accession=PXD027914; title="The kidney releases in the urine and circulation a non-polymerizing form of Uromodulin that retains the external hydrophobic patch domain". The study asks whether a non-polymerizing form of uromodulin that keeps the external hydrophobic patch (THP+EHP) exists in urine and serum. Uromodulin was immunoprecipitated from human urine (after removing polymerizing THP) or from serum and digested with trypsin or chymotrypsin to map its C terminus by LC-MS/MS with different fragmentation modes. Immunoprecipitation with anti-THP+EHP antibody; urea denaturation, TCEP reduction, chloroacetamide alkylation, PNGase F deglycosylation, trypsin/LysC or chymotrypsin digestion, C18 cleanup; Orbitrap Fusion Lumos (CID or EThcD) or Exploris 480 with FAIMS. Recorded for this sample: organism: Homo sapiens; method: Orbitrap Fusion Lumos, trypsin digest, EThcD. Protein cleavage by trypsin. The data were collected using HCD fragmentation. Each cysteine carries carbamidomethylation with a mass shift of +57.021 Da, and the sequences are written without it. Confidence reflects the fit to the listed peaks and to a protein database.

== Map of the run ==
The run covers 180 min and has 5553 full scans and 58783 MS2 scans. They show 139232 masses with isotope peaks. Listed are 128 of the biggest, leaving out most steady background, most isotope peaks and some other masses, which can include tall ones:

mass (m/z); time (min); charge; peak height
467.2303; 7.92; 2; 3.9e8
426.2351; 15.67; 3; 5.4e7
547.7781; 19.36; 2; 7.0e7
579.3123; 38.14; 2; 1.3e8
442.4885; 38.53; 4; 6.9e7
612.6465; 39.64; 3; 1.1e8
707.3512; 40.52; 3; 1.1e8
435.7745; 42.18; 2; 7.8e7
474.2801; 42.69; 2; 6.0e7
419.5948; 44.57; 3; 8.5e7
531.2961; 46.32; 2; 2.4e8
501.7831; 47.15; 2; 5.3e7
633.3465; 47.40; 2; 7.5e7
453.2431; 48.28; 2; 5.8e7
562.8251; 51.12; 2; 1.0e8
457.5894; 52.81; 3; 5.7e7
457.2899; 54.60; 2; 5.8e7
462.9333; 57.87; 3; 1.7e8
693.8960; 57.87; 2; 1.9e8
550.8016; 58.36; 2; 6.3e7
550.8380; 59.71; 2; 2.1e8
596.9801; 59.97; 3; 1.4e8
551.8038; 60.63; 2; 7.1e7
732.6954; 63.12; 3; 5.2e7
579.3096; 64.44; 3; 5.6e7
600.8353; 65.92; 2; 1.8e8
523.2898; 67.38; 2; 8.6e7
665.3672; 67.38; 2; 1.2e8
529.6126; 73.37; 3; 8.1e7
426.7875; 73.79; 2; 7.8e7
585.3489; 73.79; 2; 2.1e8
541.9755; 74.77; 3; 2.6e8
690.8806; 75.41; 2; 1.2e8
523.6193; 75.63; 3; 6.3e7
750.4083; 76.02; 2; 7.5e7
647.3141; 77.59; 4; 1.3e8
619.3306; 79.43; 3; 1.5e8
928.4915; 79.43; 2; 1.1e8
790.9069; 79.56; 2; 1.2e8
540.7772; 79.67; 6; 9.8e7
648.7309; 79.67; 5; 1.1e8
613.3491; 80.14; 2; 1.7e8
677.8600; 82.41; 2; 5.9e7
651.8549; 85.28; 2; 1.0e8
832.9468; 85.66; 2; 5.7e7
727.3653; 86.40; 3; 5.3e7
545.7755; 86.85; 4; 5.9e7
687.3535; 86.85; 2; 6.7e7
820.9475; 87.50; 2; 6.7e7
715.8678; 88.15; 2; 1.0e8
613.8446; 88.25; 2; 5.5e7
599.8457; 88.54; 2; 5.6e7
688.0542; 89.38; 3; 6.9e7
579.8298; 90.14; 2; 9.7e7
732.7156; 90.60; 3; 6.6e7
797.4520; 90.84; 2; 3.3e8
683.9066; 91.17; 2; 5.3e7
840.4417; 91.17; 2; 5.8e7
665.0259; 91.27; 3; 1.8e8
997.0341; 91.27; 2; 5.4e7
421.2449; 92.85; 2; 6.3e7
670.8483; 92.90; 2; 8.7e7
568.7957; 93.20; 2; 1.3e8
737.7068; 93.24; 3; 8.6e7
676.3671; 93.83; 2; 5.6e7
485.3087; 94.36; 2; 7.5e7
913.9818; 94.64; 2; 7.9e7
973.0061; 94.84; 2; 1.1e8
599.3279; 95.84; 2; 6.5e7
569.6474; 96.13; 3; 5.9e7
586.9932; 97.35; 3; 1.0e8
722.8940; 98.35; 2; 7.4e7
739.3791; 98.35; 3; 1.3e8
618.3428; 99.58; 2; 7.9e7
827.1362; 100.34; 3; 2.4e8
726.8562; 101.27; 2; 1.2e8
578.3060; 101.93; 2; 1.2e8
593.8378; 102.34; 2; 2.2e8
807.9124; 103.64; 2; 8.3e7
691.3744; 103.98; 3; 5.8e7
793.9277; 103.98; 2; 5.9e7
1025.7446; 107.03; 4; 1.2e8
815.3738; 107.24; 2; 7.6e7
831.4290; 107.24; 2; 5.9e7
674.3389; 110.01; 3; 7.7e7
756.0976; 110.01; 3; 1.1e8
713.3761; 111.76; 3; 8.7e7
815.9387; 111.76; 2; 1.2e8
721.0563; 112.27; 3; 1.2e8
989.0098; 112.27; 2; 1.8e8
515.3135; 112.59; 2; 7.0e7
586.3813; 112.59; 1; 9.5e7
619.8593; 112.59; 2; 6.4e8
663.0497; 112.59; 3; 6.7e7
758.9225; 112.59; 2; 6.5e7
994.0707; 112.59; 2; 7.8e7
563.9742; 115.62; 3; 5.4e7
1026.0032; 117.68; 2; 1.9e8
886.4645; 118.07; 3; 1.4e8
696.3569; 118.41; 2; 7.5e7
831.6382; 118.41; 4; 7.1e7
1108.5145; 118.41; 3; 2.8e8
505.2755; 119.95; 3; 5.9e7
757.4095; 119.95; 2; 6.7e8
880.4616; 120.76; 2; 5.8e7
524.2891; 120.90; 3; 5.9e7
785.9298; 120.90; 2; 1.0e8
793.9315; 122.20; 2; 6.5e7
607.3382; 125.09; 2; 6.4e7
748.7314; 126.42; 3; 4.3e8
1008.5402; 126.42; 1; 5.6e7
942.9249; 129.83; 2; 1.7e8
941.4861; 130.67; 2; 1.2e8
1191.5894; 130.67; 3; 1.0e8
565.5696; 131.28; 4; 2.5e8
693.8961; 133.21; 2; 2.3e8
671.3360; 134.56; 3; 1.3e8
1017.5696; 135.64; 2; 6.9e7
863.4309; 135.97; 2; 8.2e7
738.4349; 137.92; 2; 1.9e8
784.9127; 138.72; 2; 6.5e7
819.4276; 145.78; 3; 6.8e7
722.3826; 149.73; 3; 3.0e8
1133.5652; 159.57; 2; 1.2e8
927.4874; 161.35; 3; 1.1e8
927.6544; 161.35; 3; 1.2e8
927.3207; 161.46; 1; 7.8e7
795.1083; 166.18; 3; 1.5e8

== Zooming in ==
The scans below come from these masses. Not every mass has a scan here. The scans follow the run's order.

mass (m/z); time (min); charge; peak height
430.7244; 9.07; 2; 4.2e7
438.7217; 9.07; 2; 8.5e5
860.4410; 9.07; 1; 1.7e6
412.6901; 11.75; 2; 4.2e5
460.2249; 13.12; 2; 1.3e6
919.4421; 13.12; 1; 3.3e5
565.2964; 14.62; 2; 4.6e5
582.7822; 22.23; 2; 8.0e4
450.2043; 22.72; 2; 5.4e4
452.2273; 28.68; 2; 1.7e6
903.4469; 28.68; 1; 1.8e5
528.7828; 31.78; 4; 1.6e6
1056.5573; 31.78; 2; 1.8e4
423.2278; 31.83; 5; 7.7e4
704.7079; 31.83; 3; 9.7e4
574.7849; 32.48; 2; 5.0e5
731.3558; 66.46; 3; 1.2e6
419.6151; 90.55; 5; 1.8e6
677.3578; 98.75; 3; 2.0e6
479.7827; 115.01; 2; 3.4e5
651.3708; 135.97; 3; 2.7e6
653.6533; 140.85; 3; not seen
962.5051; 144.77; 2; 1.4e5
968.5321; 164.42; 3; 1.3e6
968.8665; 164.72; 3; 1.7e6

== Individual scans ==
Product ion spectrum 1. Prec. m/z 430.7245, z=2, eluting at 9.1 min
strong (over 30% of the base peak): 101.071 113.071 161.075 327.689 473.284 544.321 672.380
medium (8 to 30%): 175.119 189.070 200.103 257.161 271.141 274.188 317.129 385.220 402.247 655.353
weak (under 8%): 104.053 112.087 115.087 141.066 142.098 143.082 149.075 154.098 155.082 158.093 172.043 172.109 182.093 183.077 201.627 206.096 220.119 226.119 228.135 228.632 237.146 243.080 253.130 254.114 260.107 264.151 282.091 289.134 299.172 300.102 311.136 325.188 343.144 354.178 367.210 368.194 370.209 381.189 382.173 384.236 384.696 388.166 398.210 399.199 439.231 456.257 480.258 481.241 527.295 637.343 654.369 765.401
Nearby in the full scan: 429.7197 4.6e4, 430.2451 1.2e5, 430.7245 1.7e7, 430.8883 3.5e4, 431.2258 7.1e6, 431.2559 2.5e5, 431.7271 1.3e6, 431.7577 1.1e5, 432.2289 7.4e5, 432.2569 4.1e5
Putative IDs:
* GMQAAQVR - 99%
Explained peaks:
  544.32 y5
  161.08 a2
  672.38 y6
  101.07 Q immonium
  473.28 y4
  175.12 y1
  655.35 y6-NH3
  189.07 b2
  274.19 y2
  402.25 y3
  200.10 internal-QA
  271.14 internal-QAA
  317.13 b3
  385.22 y3-NH3
  257.16 y2-NH3
  104.05 M immonium
  228.63 y4-NH3(2+)
  456.26 y4-NH3
  158.09 y1-NH3
  172.11 internal-QA-CO
  260.11 internal-MQ
  237.15 y4(2+)
  527.30 y5-NH3
  388.17 b4
  289.13 a3
  399.20 internal-QAAQ
  264.15 y5-NH3(2+)
  370.21 internal-AAQV
  143.08 internal-AA
  299.17 internal-AQV
  384.24 y3-H2O
  115.09 internal-AA-CO
  300.10 b3-NH3
  228.14 internal-QV
  112.09 R-NH3 immonium

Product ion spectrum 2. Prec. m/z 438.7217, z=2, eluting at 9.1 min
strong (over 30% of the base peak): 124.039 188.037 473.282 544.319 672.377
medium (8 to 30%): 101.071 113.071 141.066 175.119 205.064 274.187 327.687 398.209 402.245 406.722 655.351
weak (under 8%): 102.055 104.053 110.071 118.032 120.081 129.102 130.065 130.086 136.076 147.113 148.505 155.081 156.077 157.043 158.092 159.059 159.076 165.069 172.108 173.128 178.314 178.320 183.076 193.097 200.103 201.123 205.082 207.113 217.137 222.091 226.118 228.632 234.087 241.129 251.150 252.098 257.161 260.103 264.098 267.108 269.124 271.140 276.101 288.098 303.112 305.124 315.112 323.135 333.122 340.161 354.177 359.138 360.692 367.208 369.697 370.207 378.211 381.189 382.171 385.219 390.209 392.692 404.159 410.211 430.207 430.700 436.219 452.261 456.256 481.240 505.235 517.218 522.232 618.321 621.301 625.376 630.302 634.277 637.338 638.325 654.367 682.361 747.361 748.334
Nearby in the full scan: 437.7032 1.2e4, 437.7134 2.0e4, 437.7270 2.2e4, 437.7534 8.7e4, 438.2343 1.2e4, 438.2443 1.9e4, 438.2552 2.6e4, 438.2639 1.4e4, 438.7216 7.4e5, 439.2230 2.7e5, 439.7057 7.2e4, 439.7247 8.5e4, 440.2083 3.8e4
Relative to scan 1, this peptide measures about 15.99 Da heavier. Shared peaks include scan 1's y1, y2, y3, y4, y5 and y6. Shifted by that mass: scan 1's b2 to 205.06, b3 to 333.12, b4 to 404.16.
Putative IDs:
* GM(ox)QAAQVR - 99%
Explained peaks:
  672.38 y6
  544.32 y5
  473.28 y4
  655.35 y6-NH3
  175.12 y1
  205.06 b2
  406.72 prec-CH4SO(2+)
  141.07 b2-CH4SO
  402.25 y3
  101.07 Q immonium
  274.19 y2
  269.12 b3-CH4SO
  333.12 b3
  158.09 y1-NH3
  200.10 internal-QA
  271.14 internal-QAA
  257.16 y2-NH3
  385.22 y3-NH3
  456.26 y4-NH3
  404.16 b4
  340.16 b4-CH4SO
  276.10 internal-M(ox)Q
  378.21 y7-CH4SO(2+)
  638.33 b7-CH4SO
  370.21 internal-AAQV
  228.63 y4-NH3(2+)
  430.21 prec-NH3(2+)
  172.11 internal-QA-CO
  315.11 b3-H2O
  104.05 M immonium
  305.12 a3
  410.21 y7(2+)

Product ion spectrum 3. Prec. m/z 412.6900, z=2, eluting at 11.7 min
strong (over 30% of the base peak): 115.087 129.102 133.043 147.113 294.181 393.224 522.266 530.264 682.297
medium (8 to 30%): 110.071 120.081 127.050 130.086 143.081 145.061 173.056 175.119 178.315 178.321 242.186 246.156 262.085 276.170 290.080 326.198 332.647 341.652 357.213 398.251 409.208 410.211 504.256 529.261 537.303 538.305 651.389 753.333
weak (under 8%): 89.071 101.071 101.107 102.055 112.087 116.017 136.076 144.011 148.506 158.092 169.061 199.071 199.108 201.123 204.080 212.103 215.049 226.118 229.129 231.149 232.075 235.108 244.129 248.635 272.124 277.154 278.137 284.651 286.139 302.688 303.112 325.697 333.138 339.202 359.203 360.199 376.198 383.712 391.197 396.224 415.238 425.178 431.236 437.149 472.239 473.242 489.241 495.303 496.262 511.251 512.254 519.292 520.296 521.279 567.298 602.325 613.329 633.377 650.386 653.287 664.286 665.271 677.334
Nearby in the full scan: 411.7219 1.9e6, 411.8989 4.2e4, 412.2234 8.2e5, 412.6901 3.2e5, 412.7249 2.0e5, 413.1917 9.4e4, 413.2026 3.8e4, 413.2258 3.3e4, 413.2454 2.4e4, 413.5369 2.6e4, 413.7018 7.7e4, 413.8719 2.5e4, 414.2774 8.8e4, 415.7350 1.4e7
Putative IDs:
* AACEFAR - 99%
Explained peaks:
  682.30 y5
  522.27 y4
  393.22 y3
  115.09 a2
  133.04 C(cam) immonium
  175.12 y1
  143.08 b2
  120.08 F immonium
  753.33 y6
  341.65 y5(2+)
  246.16 y2
  504.26 y4-H2O
  332.65 y5-H2O(2+)
  376.20 y3-NH3
  437.15 internal-CEF
  229.13 y2-NH3
  665.27 y5-NH3
  158.09 y1-NH3
  303.11 b3
  102.06 E immonium
  664.29 y5-H2O
  333.14 y5-NH3(2+)
  112.09 R-NH3 immonium

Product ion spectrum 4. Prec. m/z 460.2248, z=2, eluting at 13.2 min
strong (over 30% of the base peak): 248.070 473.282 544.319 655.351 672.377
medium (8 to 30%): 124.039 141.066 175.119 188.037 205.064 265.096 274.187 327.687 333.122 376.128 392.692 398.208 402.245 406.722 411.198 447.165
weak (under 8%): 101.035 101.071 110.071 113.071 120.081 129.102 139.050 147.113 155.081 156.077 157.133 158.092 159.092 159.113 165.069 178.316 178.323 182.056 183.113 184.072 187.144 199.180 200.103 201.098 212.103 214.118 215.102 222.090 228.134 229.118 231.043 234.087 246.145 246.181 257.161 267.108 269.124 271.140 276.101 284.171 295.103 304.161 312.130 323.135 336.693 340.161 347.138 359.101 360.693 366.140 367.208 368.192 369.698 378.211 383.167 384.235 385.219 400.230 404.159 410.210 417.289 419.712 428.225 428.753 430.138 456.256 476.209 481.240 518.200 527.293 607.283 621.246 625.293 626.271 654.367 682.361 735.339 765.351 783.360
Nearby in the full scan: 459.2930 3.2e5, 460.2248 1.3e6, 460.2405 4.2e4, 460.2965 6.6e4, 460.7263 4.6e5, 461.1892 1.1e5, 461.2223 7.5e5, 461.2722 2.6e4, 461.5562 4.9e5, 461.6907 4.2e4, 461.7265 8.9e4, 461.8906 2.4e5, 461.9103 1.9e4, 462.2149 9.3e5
Against scan 2, this peptide measures about 43.01 Da heavier. The peaks in common include that scan's y1, y2, y3, y4, y5, y6 and y7(2+). Shifted by that mass: that scan's b2 to 248.07, b3 to 376.13, b4 to 447.17.
Putative IDs:
* (carb)-GM(ox)QAAQVR - 85%
Explained peaks:
  672.38 y6
  544.32 y5
  473.28 y4
  248.07 b2
  655.35 y6-NH3
  402.25 y3
  175.12 y1
  274.19 y2
  376.13 b3
  447.17 b4
  276.10 internal-M(ox)Q
  184.07 b2-CH4SO
  101.07 Q immonium
  359.10 b3-NH3
  257.16 y2-NH3
  200.10 internal-QA
  378.21 y7-CH4SO(2+)
  410.21 y7(2+)
  271.14 internal-QAA
  456.26 y4-NH3
  385.22 y3-NH3
  158.09 y1-NH3
  430.14 b4-NH3
  428.23 prec-CH4SO(2+)
  527.29 y5-NH3
  228.13 internal-QV
  383.17 b4-CH4SO
  312.13 b3-CH4SO
  347.14 internal-M(ox)QA
  336.69 y6(2+)
  518.20 b5
  384.24 y3-H2O
  101.04 b1

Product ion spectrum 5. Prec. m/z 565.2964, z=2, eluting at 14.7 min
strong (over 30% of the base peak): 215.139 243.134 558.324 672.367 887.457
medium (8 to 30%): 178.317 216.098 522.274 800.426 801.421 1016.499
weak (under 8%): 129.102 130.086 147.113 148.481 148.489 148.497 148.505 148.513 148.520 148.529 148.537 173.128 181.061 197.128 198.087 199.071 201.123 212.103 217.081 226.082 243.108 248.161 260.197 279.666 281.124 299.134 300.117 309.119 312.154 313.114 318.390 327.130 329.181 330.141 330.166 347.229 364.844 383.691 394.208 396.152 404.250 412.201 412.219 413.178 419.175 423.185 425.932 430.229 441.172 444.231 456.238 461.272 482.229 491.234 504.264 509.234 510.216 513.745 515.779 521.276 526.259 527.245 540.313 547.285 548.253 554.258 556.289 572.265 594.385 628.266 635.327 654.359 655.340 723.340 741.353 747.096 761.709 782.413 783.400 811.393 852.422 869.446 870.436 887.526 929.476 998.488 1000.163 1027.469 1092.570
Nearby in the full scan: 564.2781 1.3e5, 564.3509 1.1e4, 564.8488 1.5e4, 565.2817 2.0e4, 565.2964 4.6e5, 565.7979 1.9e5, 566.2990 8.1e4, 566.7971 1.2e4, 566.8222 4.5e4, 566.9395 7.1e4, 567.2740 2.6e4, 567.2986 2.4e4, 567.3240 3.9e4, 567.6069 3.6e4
Putative IDs:
* LESQNPGGSIK - 99%
Explained peaks:
  887.46 y9
  558.32 y6
  215.14 a2
  243.13 b2
  672.37 y7
  1016.50 y10
  216.10 internal-SQ
  800.43 y8
  783.40 y8-NH3
  998.49 y10-H2O
  147.11 y1
  869.45 y9-H2O
  461.27 y5
  129.10 y1-H2O
  404.25 y4
  540.31 y6-H2O
  556.29 prec-H2O(2+)
  330.14 internal-SQN
  173.13 internal-SI-CO
  199.07 internal-ES-H2O
  655.34 y7-NH3
  870.44 y9-NH3
  412.22 internal-PGGSI
  330.17 b3
  260.20 y2
  130.09 y1-NH3
  201.12 internal-SI
  217.08 internal-ES
  782.41 y8-H2O
  212.10 internal-NP
  347.23 y3
  444.23 y9(2+)
  572.27 b5
  299.13 internal-PGGS
  554.26 b5-H2O
  198.09 internal-SQ-H2O
  279.67 y6(2+)
  243.11 internal-QN
  312.15 b3-H2O
  654.36 y7-H2O

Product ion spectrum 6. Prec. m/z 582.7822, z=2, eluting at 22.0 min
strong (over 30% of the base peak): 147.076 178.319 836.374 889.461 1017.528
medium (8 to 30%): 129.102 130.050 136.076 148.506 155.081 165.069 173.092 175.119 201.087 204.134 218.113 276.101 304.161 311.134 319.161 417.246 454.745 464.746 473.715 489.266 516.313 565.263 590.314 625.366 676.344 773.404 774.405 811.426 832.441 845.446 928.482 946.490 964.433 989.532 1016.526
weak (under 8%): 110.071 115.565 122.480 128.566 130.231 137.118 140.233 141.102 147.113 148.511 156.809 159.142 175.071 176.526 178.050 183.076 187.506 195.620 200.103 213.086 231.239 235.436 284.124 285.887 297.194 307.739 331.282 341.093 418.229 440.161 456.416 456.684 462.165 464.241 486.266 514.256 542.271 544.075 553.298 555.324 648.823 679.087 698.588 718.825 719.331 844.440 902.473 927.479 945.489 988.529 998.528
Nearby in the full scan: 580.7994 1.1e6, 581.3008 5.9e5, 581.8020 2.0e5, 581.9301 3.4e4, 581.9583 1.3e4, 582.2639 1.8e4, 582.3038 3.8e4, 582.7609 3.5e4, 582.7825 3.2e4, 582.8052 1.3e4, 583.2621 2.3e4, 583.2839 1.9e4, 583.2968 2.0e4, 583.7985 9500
Putative IDs:
* M(ox)QGELTAVDGK - 99%
Explained peaks:
  889.46 y9
  1017.53 y10
  590.31 y6
  319.16 y3
  129.10 y1-H2O
  489.27 y5
  276.10 b2
  832.44 y8
  204.13 y2
  418.23 y4
  147.11 y1
  462.17 b4
Further peaks fit a co-eluting peptide: EAQCCVLER [z=2] - y1 175.12, b2 201.09, y2 304.16, y3 417.25, y4 516.31, y5 676.34, y6 836.37, y7 964.43

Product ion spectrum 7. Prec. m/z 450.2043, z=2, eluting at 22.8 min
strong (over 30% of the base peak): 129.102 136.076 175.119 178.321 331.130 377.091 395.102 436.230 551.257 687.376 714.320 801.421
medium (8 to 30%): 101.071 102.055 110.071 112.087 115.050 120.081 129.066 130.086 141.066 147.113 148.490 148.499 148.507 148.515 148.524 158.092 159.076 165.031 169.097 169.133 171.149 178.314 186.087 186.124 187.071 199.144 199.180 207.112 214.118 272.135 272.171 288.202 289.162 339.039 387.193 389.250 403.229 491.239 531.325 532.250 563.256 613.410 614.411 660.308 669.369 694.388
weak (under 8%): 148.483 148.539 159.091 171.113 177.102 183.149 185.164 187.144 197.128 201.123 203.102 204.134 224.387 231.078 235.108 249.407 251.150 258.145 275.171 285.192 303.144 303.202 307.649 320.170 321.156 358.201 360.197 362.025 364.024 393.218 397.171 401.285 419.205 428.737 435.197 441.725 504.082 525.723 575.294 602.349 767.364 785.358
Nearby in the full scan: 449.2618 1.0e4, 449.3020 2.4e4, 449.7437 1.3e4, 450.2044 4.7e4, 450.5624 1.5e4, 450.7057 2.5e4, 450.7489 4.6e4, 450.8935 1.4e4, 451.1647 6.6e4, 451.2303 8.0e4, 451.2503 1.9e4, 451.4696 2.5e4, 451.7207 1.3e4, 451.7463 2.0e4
Putative IDs:
* GGAYDFNR - 99%
Explained peaks:
  136.08 Y immonium
  551.26 y4
  714.32 y5
  175.12 y1
  436.23 y3
  120.08 F immonium
  186.09 b3
  289.16 y2
  158.09 a3
  115.05 b2
  272.14 y2-NH3
  112.09 R-NH3 immonium
  785.36 y6
  419.21 y3-NH3
Further peaks fit a co-eluting peptide: RYPDQPVMANR [z=3] - b2 320.17, y3 360.20, y4 491.24, b4 532.25, b5 660.31

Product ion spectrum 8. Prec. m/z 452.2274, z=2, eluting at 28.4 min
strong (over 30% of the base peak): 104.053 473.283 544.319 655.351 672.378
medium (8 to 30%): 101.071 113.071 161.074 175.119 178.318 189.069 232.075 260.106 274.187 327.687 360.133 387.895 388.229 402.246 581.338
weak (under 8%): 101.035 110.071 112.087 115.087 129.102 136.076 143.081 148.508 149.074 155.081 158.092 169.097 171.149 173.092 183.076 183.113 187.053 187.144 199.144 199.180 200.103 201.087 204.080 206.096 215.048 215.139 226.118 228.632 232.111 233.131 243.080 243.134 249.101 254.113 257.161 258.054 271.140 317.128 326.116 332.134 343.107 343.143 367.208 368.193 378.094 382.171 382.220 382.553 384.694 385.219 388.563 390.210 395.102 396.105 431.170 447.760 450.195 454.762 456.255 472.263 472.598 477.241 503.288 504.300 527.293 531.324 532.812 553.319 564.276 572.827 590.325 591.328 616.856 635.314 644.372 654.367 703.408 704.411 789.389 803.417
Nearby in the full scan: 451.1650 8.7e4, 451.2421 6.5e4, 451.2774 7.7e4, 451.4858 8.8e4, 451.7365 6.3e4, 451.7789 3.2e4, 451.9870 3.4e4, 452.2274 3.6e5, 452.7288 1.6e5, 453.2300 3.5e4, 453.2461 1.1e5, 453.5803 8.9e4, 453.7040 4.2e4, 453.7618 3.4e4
Compared with scan 4, the neutral mass is about 15.99 Da lighter. Recurring here: scan 4's b1, y1, y2, y3, y4, y5 and y6. Moved by the same mass: that scan's b2 to 232.08, b3 to 360.13, b4 to 431.17.
Putative IDs:
* (carb)-GMQAAQVR - 85%
Explained peaks:
  544.32 y5
  672.38 y6
  473.28 y4
  104.05 M immonium
  655.35 y6-NH3
  175.12 y1
  402.25 y3
  232.08 b2
  101.07 Q immonium
  274.19 y2
  260.11 internal-MQ
  360.13 b3
  200.10 internal-QA
  431.17 b4
  271.14 internal-QAA
  204.08 a2
  257.16 y2-NH3
  385.22 y3-NH3
  456.26 y4-NH3
  527.29 y5-NH3
  158.09 y1-NH3
  228.63 y4-NH3(2+)
  115.09 internal-AA-CO
  143.08 internal-AA
  232.11 internal-MQ-CO
  343.11 b3-NH3
  101.04 b1
  112.09 R-NH3 immonium
  803.42 y7

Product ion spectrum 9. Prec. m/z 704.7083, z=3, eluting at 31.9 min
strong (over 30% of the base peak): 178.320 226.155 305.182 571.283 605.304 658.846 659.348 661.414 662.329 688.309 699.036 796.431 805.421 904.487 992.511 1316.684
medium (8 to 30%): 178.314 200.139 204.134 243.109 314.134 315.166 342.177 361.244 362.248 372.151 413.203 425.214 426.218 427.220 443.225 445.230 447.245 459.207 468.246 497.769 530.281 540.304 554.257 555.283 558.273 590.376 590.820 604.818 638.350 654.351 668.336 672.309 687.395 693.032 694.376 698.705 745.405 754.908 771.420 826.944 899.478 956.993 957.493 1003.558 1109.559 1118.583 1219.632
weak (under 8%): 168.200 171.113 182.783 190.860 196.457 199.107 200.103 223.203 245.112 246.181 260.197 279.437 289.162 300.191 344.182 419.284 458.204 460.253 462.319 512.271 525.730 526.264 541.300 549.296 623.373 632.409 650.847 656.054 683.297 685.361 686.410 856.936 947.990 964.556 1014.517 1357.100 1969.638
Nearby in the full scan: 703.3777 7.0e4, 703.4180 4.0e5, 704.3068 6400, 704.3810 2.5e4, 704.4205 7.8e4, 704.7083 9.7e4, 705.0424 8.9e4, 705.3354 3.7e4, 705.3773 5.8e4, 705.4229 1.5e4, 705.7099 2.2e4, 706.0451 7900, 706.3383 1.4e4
Putative IDs:
* KADGAQPKPTDVVTVHYTGK - 99%
Explained peaks:
  571.28 b6
  226.16 internal-PK
  1316.68 y12
  805.42 y7
  796.43 b8
  904.49 y8
  605.30 y5
  699.04 prec-NH3(3+)
  992.51 y19(2+)
  659.35 y12(2+) 13C
  305.18 y3
  658.85 y12(2+)
  957.49 y18(2+) 13C
  555.28 b11(2+)
  554.26 b6-NH3
  698.71 prec-H2O(3+)
  1118.58 y10
  443.23 b5
  1003.56 y9
  956.99 y18(2+)
  425.21 b5-H2O
  468.25 y4
  604.82 b12(2+)
  771.42 y14(2+)
  204.13 y2
  1219.63 y11
  899.48 y17(2+)
  314.13 internal-PTD
  315.17 b3
  200.14 b2
  413.20 internal-PTDV
  668.34 b7
  447.25 b9(2+)
  1109.56 b11
  638.35 internal-PKPTDV
  372.15 internal-DGAQ
  745.41 b15-H2O(2+)
  497.77 b10(2+)
  654.35 b13(2+)
  512.27 internal-PTDVV
  947.99 y18-H2O(2+)
  300.19 internal-VVT
  200.10 internal-AQ
  171.11 internal-PT-CO
  199.11 internal-PT

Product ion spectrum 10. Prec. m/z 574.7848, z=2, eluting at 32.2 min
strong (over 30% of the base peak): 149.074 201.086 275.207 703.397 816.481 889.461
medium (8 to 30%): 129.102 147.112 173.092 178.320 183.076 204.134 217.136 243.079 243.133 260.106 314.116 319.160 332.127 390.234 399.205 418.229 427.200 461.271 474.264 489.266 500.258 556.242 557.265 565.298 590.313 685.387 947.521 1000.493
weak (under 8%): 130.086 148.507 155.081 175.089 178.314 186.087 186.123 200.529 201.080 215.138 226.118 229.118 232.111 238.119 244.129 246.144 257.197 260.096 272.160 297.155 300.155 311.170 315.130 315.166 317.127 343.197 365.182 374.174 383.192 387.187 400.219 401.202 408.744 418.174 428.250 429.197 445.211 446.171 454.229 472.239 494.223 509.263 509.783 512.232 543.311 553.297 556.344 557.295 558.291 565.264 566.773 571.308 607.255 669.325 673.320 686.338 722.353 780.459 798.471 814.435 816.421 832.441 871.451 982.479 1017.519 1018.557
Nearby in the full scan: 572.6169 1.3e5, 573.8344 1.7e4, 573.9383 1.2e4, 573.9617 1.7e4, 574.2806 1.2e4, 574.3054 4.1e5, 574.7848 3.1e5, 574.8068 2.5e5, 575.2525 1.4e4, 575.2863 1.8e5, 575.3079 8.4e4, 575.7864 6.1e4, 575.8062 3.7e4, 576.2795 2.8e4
Compared with scan 6, this peptide measures about 15.99 Da lighter. Recurring here: scan 6's y2, y3, y4, y5, y6, y8, y9 and y10. Moved by the same mass: that scan's b2 to 260.11, b4 to 446.17.
Putative IDs:
* MQGELTAVDGK - 99%
Explained peaks:
  889.46 y9
  703.40 y7
  260.11 b2
  590.31 y6
  1000.49 y10-NH3
  173.09 internal-TA
  319.16 y3
  489.27 y5
  129.10 y1-H2O
  204.13 y2
  685.39 y7-H2O
  243.08 b2-NH3
  500.26 y10-H2O(2+)
  147.11 y1
  418.23 y4
  243.13 internal-EL
  1017.52 y10
  317.13 b3
  832.44 y8
  871.45 y9-H2O
  155.08 internal-TA-H2O
  472.24 y5-NH3
  300.16 internal-GEL
  215.14 internal-LT
  401.20 y4-NH3
  509.26 y10(2+)
  387.19 internal-TAVD
  130.09 y1-NH3
  232.11 a2
  186.12 y2-H2O
  343.20 y7-H2O(2+)
  186.09 internal-QG
  315.13 internal-QGE
  446.17 b4
  418.17 a4
  272.16 internal-TAV
  814.44 y8-H2O
  400.22 y4-H2O
Further peaks fit a co-eluting peptide: EAMLEIADKK [z=2] - b2 201.09, y2 275.21, b3 332.13, y3 390.23, b4 445.21, y4 461.27, y7 816.48, y8 947.52, y9 1018.56

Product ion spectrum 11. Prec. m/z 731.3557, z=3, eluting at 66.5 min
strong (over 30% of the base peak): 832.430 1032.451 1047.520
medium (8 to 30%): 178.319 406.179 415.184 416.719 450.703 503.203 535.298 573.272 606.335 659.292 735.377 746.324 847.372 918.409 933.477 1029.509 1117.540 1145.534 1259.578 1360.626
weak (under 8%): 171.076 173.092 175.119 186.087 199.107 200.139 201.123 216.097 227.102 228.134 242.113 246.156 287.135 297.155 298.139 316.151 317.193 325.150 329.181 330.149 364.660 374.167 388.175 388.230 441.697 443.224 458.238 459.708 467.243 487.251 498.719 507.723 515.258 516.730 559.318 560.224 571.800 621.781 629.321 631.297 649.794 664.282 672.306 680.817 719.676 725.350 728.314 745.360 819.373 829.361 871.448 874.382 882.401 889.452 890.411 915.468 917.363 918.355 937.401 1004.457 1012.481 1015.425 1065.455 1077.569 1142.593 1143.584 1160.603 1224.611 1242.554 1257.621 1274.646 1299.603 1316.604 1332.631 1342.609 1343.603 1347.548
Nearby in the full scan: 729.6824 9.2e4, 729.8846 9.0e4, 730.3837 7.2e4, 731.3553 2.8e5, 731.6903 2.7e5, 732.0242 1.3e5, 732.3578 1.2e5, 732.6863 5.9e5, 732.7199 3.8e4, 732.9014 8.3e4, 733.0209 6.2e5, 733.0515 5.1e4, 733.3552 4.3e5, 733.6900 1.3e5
Putative IDs:
* RCADGVSTANLNTPEAFAAAR - 99%
Explained peaks:
  832.43 y8
  1032.45 b10
  1047.52 y10
  933.48 y9
  659.29 b6
  416.72 y8(2+)
  606.34 y6
  918.41 b9
  1029.51 y10-H2O
  847.37 b8
  573.27 b11(2+)
  1145.53 b11
  735.38 y7
  503.20 b4
  746.32 b7
  535.30 y5
  450.70 b9-H2O(2+)
  415.18 b8-H2O(2+)
  1259.58 b12
  1360.63 b13
  1117.54 a11
  560.22 b5
  728.31 b7-H2O
  680.82 b13(2+)
  388.23 y4
  1274.65 y12
  890.41 a9
  829.36 b8-H2O
  216.10 internal-NT
  228.13 internal-NL
  1160.60 y11
  1332.63 a13
  175.12 y1
  458.24 y9-H2O(2+)
  1257.62 y12-NH3
  227.10 internal-PE
  515.26 y10-H2O(2+)
  186.09 internal-AN
  672.31 b13-NH3(2+)
  631.30 a6
  298.14 internal-PEA
  317.19 y3
  1143.58 y11-NH3
  516.73 b10(2+)
  330.15 b6(2+)
  1004.46 a10
  200.14 internal-NL-CO
  725.35 prec-H2O(3+)
  621.78 b12-NH3(2+)
  467.24 y9(2+)
  374.17 internal-STAN
  915.47 y9-H2O
  1343.60 b13-NH3
  1142.59 y11-H2O
  199.11 internal-TP
  507.72 b10-H2O(2+)
  329.18 internal-LNT
  246.16 y2
  459.71 b9(2+)
  287.14 internal-TAN
  364.66 b7-H2O(2+)
  1242.55 b12-NH3
  173.09 internal-TA
  1342.61 b13-H2O
  1015.43 b10-NH3
  571.80 y11-H2O(2+)
  388.18 b3
  443.22 internal-NLNT
  819.37 a8

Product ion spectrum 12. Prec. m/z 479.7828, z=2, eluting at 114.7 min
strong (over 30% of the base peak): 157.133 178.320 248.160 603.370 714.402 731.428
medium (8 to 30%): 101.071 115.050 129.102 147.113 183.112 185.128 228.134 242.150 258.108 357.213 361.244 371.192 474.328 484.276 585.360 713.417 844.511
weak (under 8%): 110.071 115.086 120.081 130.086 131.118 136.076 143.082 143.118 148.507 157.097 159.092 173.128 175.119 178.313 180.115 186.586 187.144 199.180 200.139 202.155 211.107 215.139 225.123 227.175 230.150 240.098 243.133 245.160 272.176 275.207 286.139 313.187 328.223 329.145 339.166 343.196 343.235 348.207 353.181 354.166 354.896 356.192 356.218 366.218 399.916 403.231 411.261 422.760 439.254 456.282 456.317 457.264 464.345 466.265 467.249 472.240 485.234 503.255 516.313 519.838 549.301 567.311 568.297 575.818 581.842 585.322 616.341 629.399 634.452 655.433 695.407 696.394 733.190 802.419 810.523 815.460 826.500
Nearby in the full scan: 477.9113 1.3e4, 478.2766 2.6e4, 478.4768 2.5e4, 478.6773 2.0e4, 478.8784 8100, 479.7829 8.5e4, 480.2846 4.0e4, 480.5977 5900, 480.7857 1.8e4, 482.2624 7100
Putative IDs:
* (carb)-AIQELLTK - 85%
Explained peaks:
  731.43 y6
  714.40 y6-NH3
  603.37 y5
  248.16 y2
  371.19 internal-IQE
  361.24 y3
  474.33 y4
  844.51 y7
  713.42 y6-H2O
  357.21 y6-H2O(2+)
  115.05 b1
  258.11 internal-QE
  228.13 b2
  129.10 y1-H2O
  147.11 y1
  242.15 internal-IQ
  484.28 internal-IQEL
  585.36 y5-H2O
  101.07 Q immonium
  485.23 b4
  422.76 y7(2+)
  215.14 internal-LT
  230.15 y2-H2O
  366.22 y6(2+)
  130.09 y1-NH3
  200.14 a2
  243.13 internal-EL
  199.18 internal-LL-CO
  339.17 b3-NH3
  356.19 b3
  353.18 internal-IQE-H2O
  343.24 y3-H2O
  225.12 internal-EL-H2O
  356.22 internal-ELL
  457.26 internal-ELLT
  826.50 y7-H2O
  456.32 y4-H2O
  227.18 internal-LL
  240.10 internal-QE-H2O
  187.14 internal-LT-CO
  328.22 internal-LLT

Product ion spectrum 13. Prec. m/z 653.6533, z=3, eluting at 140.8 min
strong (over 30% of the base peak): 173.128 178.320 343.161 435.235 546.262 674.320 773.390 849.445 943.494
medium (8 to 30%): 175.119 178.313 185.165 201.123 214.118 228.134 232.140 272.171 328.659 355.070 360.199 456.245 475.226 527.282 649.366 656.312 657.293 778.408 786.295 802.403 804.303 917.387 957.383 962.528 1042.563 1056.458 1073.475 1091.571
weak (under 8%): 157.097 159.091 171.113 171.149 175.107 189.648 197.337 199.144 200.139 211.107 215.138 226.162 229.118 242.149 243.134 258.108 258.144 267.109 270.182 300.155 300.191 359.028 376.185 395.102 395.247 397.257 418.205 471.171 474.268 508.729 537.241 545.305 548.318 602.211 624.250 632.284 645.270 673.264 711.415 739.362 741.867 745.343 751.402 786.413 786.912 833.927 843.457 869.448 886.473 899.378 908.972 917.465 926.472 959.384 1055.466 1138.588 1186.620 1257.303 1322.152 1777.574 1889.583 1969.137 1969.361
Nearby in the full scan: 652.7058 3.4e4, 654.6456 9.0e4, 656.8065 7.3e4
Putative IDs:
* TTCFYMIVGLVQADQGR - 99%
Explained peaks:
  674.32 y6
  546.26 y5
  943.49 y9
  773.39 y7
  360.20 y3
  475.23 y4
  917.39 b7
  657.29 y6-NH3
  175.12 y1
  1073.48 b9
  804.30 b6
  1042.56 y10
  656.31 y6-H2O
  328.66 y6-H2O(2+)
  786.30 b6-H2O
  232.14 y2
  602.21 internal-CFYM
  471.17 internal-CFY
  270.18 internal-IVG
  673.26 b5
  926.47 y9-NH3
  886.47 y8
  175.11 a2
  1055.47 b9-H2O
  899.38 b7-H2O
  645.27 a5
  869.45 y8-NH3

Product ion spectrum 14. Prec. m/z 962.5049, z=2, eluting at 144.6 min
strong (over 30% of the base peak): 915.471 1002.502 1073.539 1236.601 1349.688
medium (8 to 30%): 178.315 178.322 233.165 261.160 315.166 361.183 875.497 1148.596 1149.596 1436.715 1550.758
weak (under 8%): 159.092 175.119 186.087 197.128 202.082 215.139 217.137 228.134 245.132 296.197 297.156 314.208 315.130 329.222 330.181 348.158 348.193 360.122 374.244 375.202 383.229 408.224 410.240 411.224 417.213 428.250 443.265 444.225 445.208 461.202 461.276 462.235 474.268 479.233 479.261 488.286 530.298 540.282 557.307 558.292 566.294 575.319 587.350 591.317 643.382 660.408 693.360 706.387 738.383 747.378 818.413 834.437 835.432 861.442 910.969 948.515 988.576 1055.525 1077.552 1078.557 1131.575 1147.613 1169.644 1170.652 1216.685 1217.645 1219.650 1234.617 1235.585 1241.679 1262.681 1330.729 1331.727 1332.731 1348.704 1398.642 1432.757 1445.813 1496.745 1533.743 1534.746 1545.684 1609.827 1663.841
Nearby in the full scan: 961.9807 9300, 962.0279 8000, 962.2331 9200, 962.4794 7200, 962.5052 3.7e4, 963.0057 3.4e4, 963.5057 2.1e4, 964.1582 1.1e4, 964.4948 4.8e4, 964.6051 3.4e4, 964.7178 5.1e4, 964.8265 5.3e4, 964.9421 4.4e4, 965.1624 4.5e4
Putative IDs:
* LFLNSLYASPACILGER - 99%
Explained peaks:
  1236.60 y11
  1073.54 y10
  915.47 y8
  1002.50 y9
  1349.69 y12
  1436.72 y13
  261.16 b2
  233.17 a2
  1550.76 y14
  315.17 internal-LNS
  361.18 y3
  297.16 internal-LNS-H2O
  575.32 b5
  228.13 internal-LN
  474.27 y4
  1663.84 y15
  374.24 b3
  175.12 y1
  557.31 b5-H2O
  462.24 internal-FLNS
  202.08 internal-NS
  558.29 b5-NH3
  587.35 y5
  428.25 internal-LNSL
  1055.53 y10-H2O
  1534.75 y14-NH3 13C
  747.38 y6
  488.29 b4
  348.19 internal-LYA
  375.20 internal-FLN
  444.23 internal-CILG
  1533.74 y14-NH3
  834.44 b7-NH3
  818.41 y7

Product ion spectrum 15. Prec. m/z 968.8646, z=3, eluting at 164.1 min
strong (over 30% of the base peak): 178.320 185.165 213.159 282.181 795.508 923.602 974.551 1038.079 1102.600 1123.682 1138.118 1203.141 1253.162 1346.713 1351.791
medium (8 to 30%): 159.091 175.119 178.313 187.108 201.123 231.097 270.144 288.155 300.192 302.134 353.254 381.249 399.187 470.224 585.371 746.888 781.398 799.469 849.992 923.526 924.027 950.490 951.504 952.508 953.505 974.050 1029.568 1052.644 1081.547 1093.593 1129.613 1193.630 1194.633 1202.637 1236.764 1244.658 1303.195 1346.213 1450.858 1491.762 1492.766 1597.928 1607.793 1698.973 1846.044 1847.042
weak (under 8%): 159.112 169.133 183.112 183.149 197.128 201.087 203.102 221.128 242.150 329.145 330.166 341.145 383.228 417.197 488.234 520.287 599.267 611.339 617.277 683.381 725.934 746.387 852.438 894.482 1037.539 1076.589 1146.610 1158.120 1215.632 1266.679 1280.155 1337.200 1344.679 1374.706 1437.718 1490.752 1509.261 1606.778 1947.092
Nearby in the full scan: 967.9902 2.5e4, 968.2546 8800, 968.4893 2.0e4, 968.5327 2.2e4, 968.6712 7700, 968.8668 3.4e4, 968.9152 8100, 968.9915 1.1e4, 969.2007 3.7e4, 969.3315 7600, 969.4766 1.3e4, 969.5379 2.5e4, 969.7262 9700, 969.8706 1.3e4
Putative IDs:
* VISVTEAEQTFTFVDIAEKPLPSLLR isolated at M+1 - 50%
* VLSVTEAEQTFTFVDIAEKPLPSLLR isolated at M+1 - 50%
Explained peaks, assuming the first:
  795.51 y7
  1346.71 y24(2+) 13C
  185.17 a2
  1253.16 y22(2+)
  1138.12 y20(2+)
  1351.79 y12
  282.18 b3-H2O
  1123.68 y10
  1203.14 y21(2+) 13C
  974.55 y17(2+) 13C
  213.16 b2
  923.60 y8
  1102.60 y19(2+)
  1038.08 y18(2+)
  1346.21 y24(2+)
  1450.86 y13
  974.05 y17(2+)
  1236.76 y11
  300.19 b3
  1698.97 y15
  585.37 y5
  1052.64 y9
  924.03 y16(2+) 13C
  1202.64 y21(2+)
  1597.93 y14
  923.53 y16(2+)
  1029.57 y18-NH3(2+)
  849.99 y15(2+)
  381.25 b4-H2O
  1847.04 y16 13C
  175.12 y1
  1244.66 y22-NH3(2+)
  1093.59 y19-H2O(2+)
  302.13 internal-TEA
  270.14 internal-SVT-H2O
  1193.63 y21-H2O(2+)
  1846.04 y16
  201.12 internal-IS
  1129.61 y20-NH3(2+)
  231.10 internal-TE
  288.16 internal-SVT
  799.47 y14(2+)
  187.11 internal-SV
  159.11 internal-SV-CO
  725.93 y13(2+)
  1947.09 y17
  611.34 b6-H2O
  201.09 internal-EA
  417.20 internal-SVTE
  183.11 internal-IS-H2O
  1337.20 y24-H2O(2+)
  330.17 internal-VTE
  329.15 internal-AEQ
  203.10 internal-TE-CO

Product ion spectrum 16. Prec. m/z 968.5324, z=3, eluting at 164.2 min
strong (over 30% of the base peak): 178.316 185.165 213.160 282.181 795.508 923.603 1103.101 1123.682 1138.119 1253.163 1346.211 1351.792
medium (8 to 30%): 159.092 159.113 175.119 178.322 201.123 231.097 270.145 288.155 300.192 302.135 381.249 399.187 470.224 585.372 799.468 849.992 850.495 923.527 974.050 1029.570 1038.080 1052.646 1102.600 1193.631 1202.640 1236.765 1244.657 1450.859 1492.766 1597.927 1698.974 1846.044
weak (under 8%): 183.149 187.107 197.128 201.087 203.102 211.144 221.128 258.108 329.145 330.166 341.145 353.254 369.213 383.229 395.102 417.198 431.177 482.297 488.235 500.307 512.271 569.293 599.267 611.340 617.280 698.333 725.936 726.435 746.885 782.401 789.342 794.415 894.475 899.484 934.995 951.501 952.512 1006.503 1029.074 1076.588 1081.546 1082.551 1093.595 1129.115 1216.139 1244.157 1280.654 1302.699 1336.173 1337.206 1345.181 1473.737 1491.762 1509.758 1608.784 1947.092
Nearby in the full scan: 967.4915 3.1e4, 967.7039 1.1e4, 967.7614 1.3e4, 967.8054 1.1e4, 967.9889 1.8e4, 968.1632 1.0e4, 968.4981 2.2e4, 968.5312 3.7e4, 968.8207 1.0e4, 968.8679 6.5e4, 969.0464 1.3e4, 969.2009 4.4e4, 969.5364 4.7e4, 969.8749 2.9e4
Putative IDs:
* VISVTEAEQTFTFVDIAEKPLPSLLR - 75%
* VLSVTEAEQTFTFVDIAEKPLPSLLR - 25%
Explained peaks, assuming the first:
  795.51 y7
  185.17 a2
  1103.10 y19(2+) 13C
  282.18 b3-H2O
  1123.68 y10
  1138.12 y20(2+)
  1253.16 y22(2+)
  1351.79 y12
  213.16 b2
  1346.21 y24(2+)
  923.60 y8
  974.05 y17(2+)
  300.19 b3
  1102.60 y19(2+)
  585.37 y5
  1038.08 y18(2+)
  1450.86 y13
  1236.77 y11
  1052.65 y9
  1597.93 y14
  1202.64 y21(2+)
  1698.97 y15
  923.53 y16(2+)
  381.25 b4-H2O
  850.50 y15(2+) 13C
  849.99 y15(2+)
  1029.57 y18-NH3(2+)
  1244.66 y22-NH3(2+)
  1846.04 y16
  270.15 internal-SVT-H2O
  302.14 internal-TEA
  231.10 internal-TE
  288.16 internal-SVT
  201.12 internal-IS
  175.12 y1
  799.47 y14(2+)
  159.11 internal-SV-CO
  1193.63 y21-H2O(2+)
  1093.60 y19-H2O(2+)
  1947.09 y17
  187.11 internal-SV
  611.34 b6-H2O
  1302.70 y23(2+)
  203.10 internal-TE-CO
  1244.16 y22-H2O(2+)
  183.15 internal-PL-CO
  726.44 y13(2+) 13C
  258.11 internal-EQ
  431.18 internal-TEAE
  201.09 internal-EA
  500.31 b5
  1129.12 y20-H2O(2+)
  1337.21 y24-H2O(2+)
  482.30 b5-H2O
  211.14 internal-PL
  329.15 internal-AEQ
  330.17 internal-VTE
  417.20 internal-SVTE
  1029.07 y18-H2O(2+)
  725.94 y13(2+)

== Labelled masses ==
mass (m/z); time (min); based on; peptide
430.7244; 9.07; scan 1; GMQAAQVR
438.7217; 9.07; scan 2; GM(ox)QAAQVR
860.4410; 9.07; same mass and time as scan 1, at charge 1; GMQAAQVR
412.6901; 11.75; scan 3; AACEFAR
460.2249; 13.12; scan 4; (carb)-GM(ox)QAAQVR
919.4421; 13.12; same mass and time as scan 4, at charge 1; (carb)-GM(ox)QAAQVR
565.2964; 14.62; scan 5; LESQNPGGSIK
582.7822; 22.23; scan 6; M(ox)QGELTAVDGK
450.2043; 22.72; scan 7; GGAYDFNR
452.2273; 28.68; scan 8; (carb)-GMQAAQVR
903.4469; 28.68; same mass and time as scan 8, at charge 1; (carb)-GMQAAQVR
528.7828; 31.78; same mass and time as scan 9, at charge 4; KADGAQPKPTDVVTVHYTGK
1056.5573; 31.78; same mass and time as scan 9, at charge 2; KADGAQPKPTDVVTVHYTGK
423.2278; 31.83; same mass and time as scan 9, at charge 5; KADGAQPKPTDVVTVHYTGK
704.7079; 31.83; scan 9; KADGAQPKPTDVVTVHYTGK
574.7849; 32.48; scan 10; MQGELTAVDGK
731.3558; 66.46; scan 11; RCADGVSTANLNTPEAFAAAR
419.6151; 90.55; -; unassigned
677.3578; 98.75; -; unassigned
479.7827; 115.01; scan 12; (carb)-AIQELLTK
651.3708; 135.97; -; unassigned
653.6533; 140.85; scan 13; TTCFYMIVGLVQADQGR
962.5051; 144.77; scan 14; LFLNSLYASPACILGER
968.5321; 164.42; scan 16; VISVTEAEQTFTFVDIAEKPLPSLLR (I or L uncertain)
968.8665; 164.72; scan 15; VISVTEAEQTFTFVDIAEKPLPSLLR isolated at M+1 (I or L uncertain)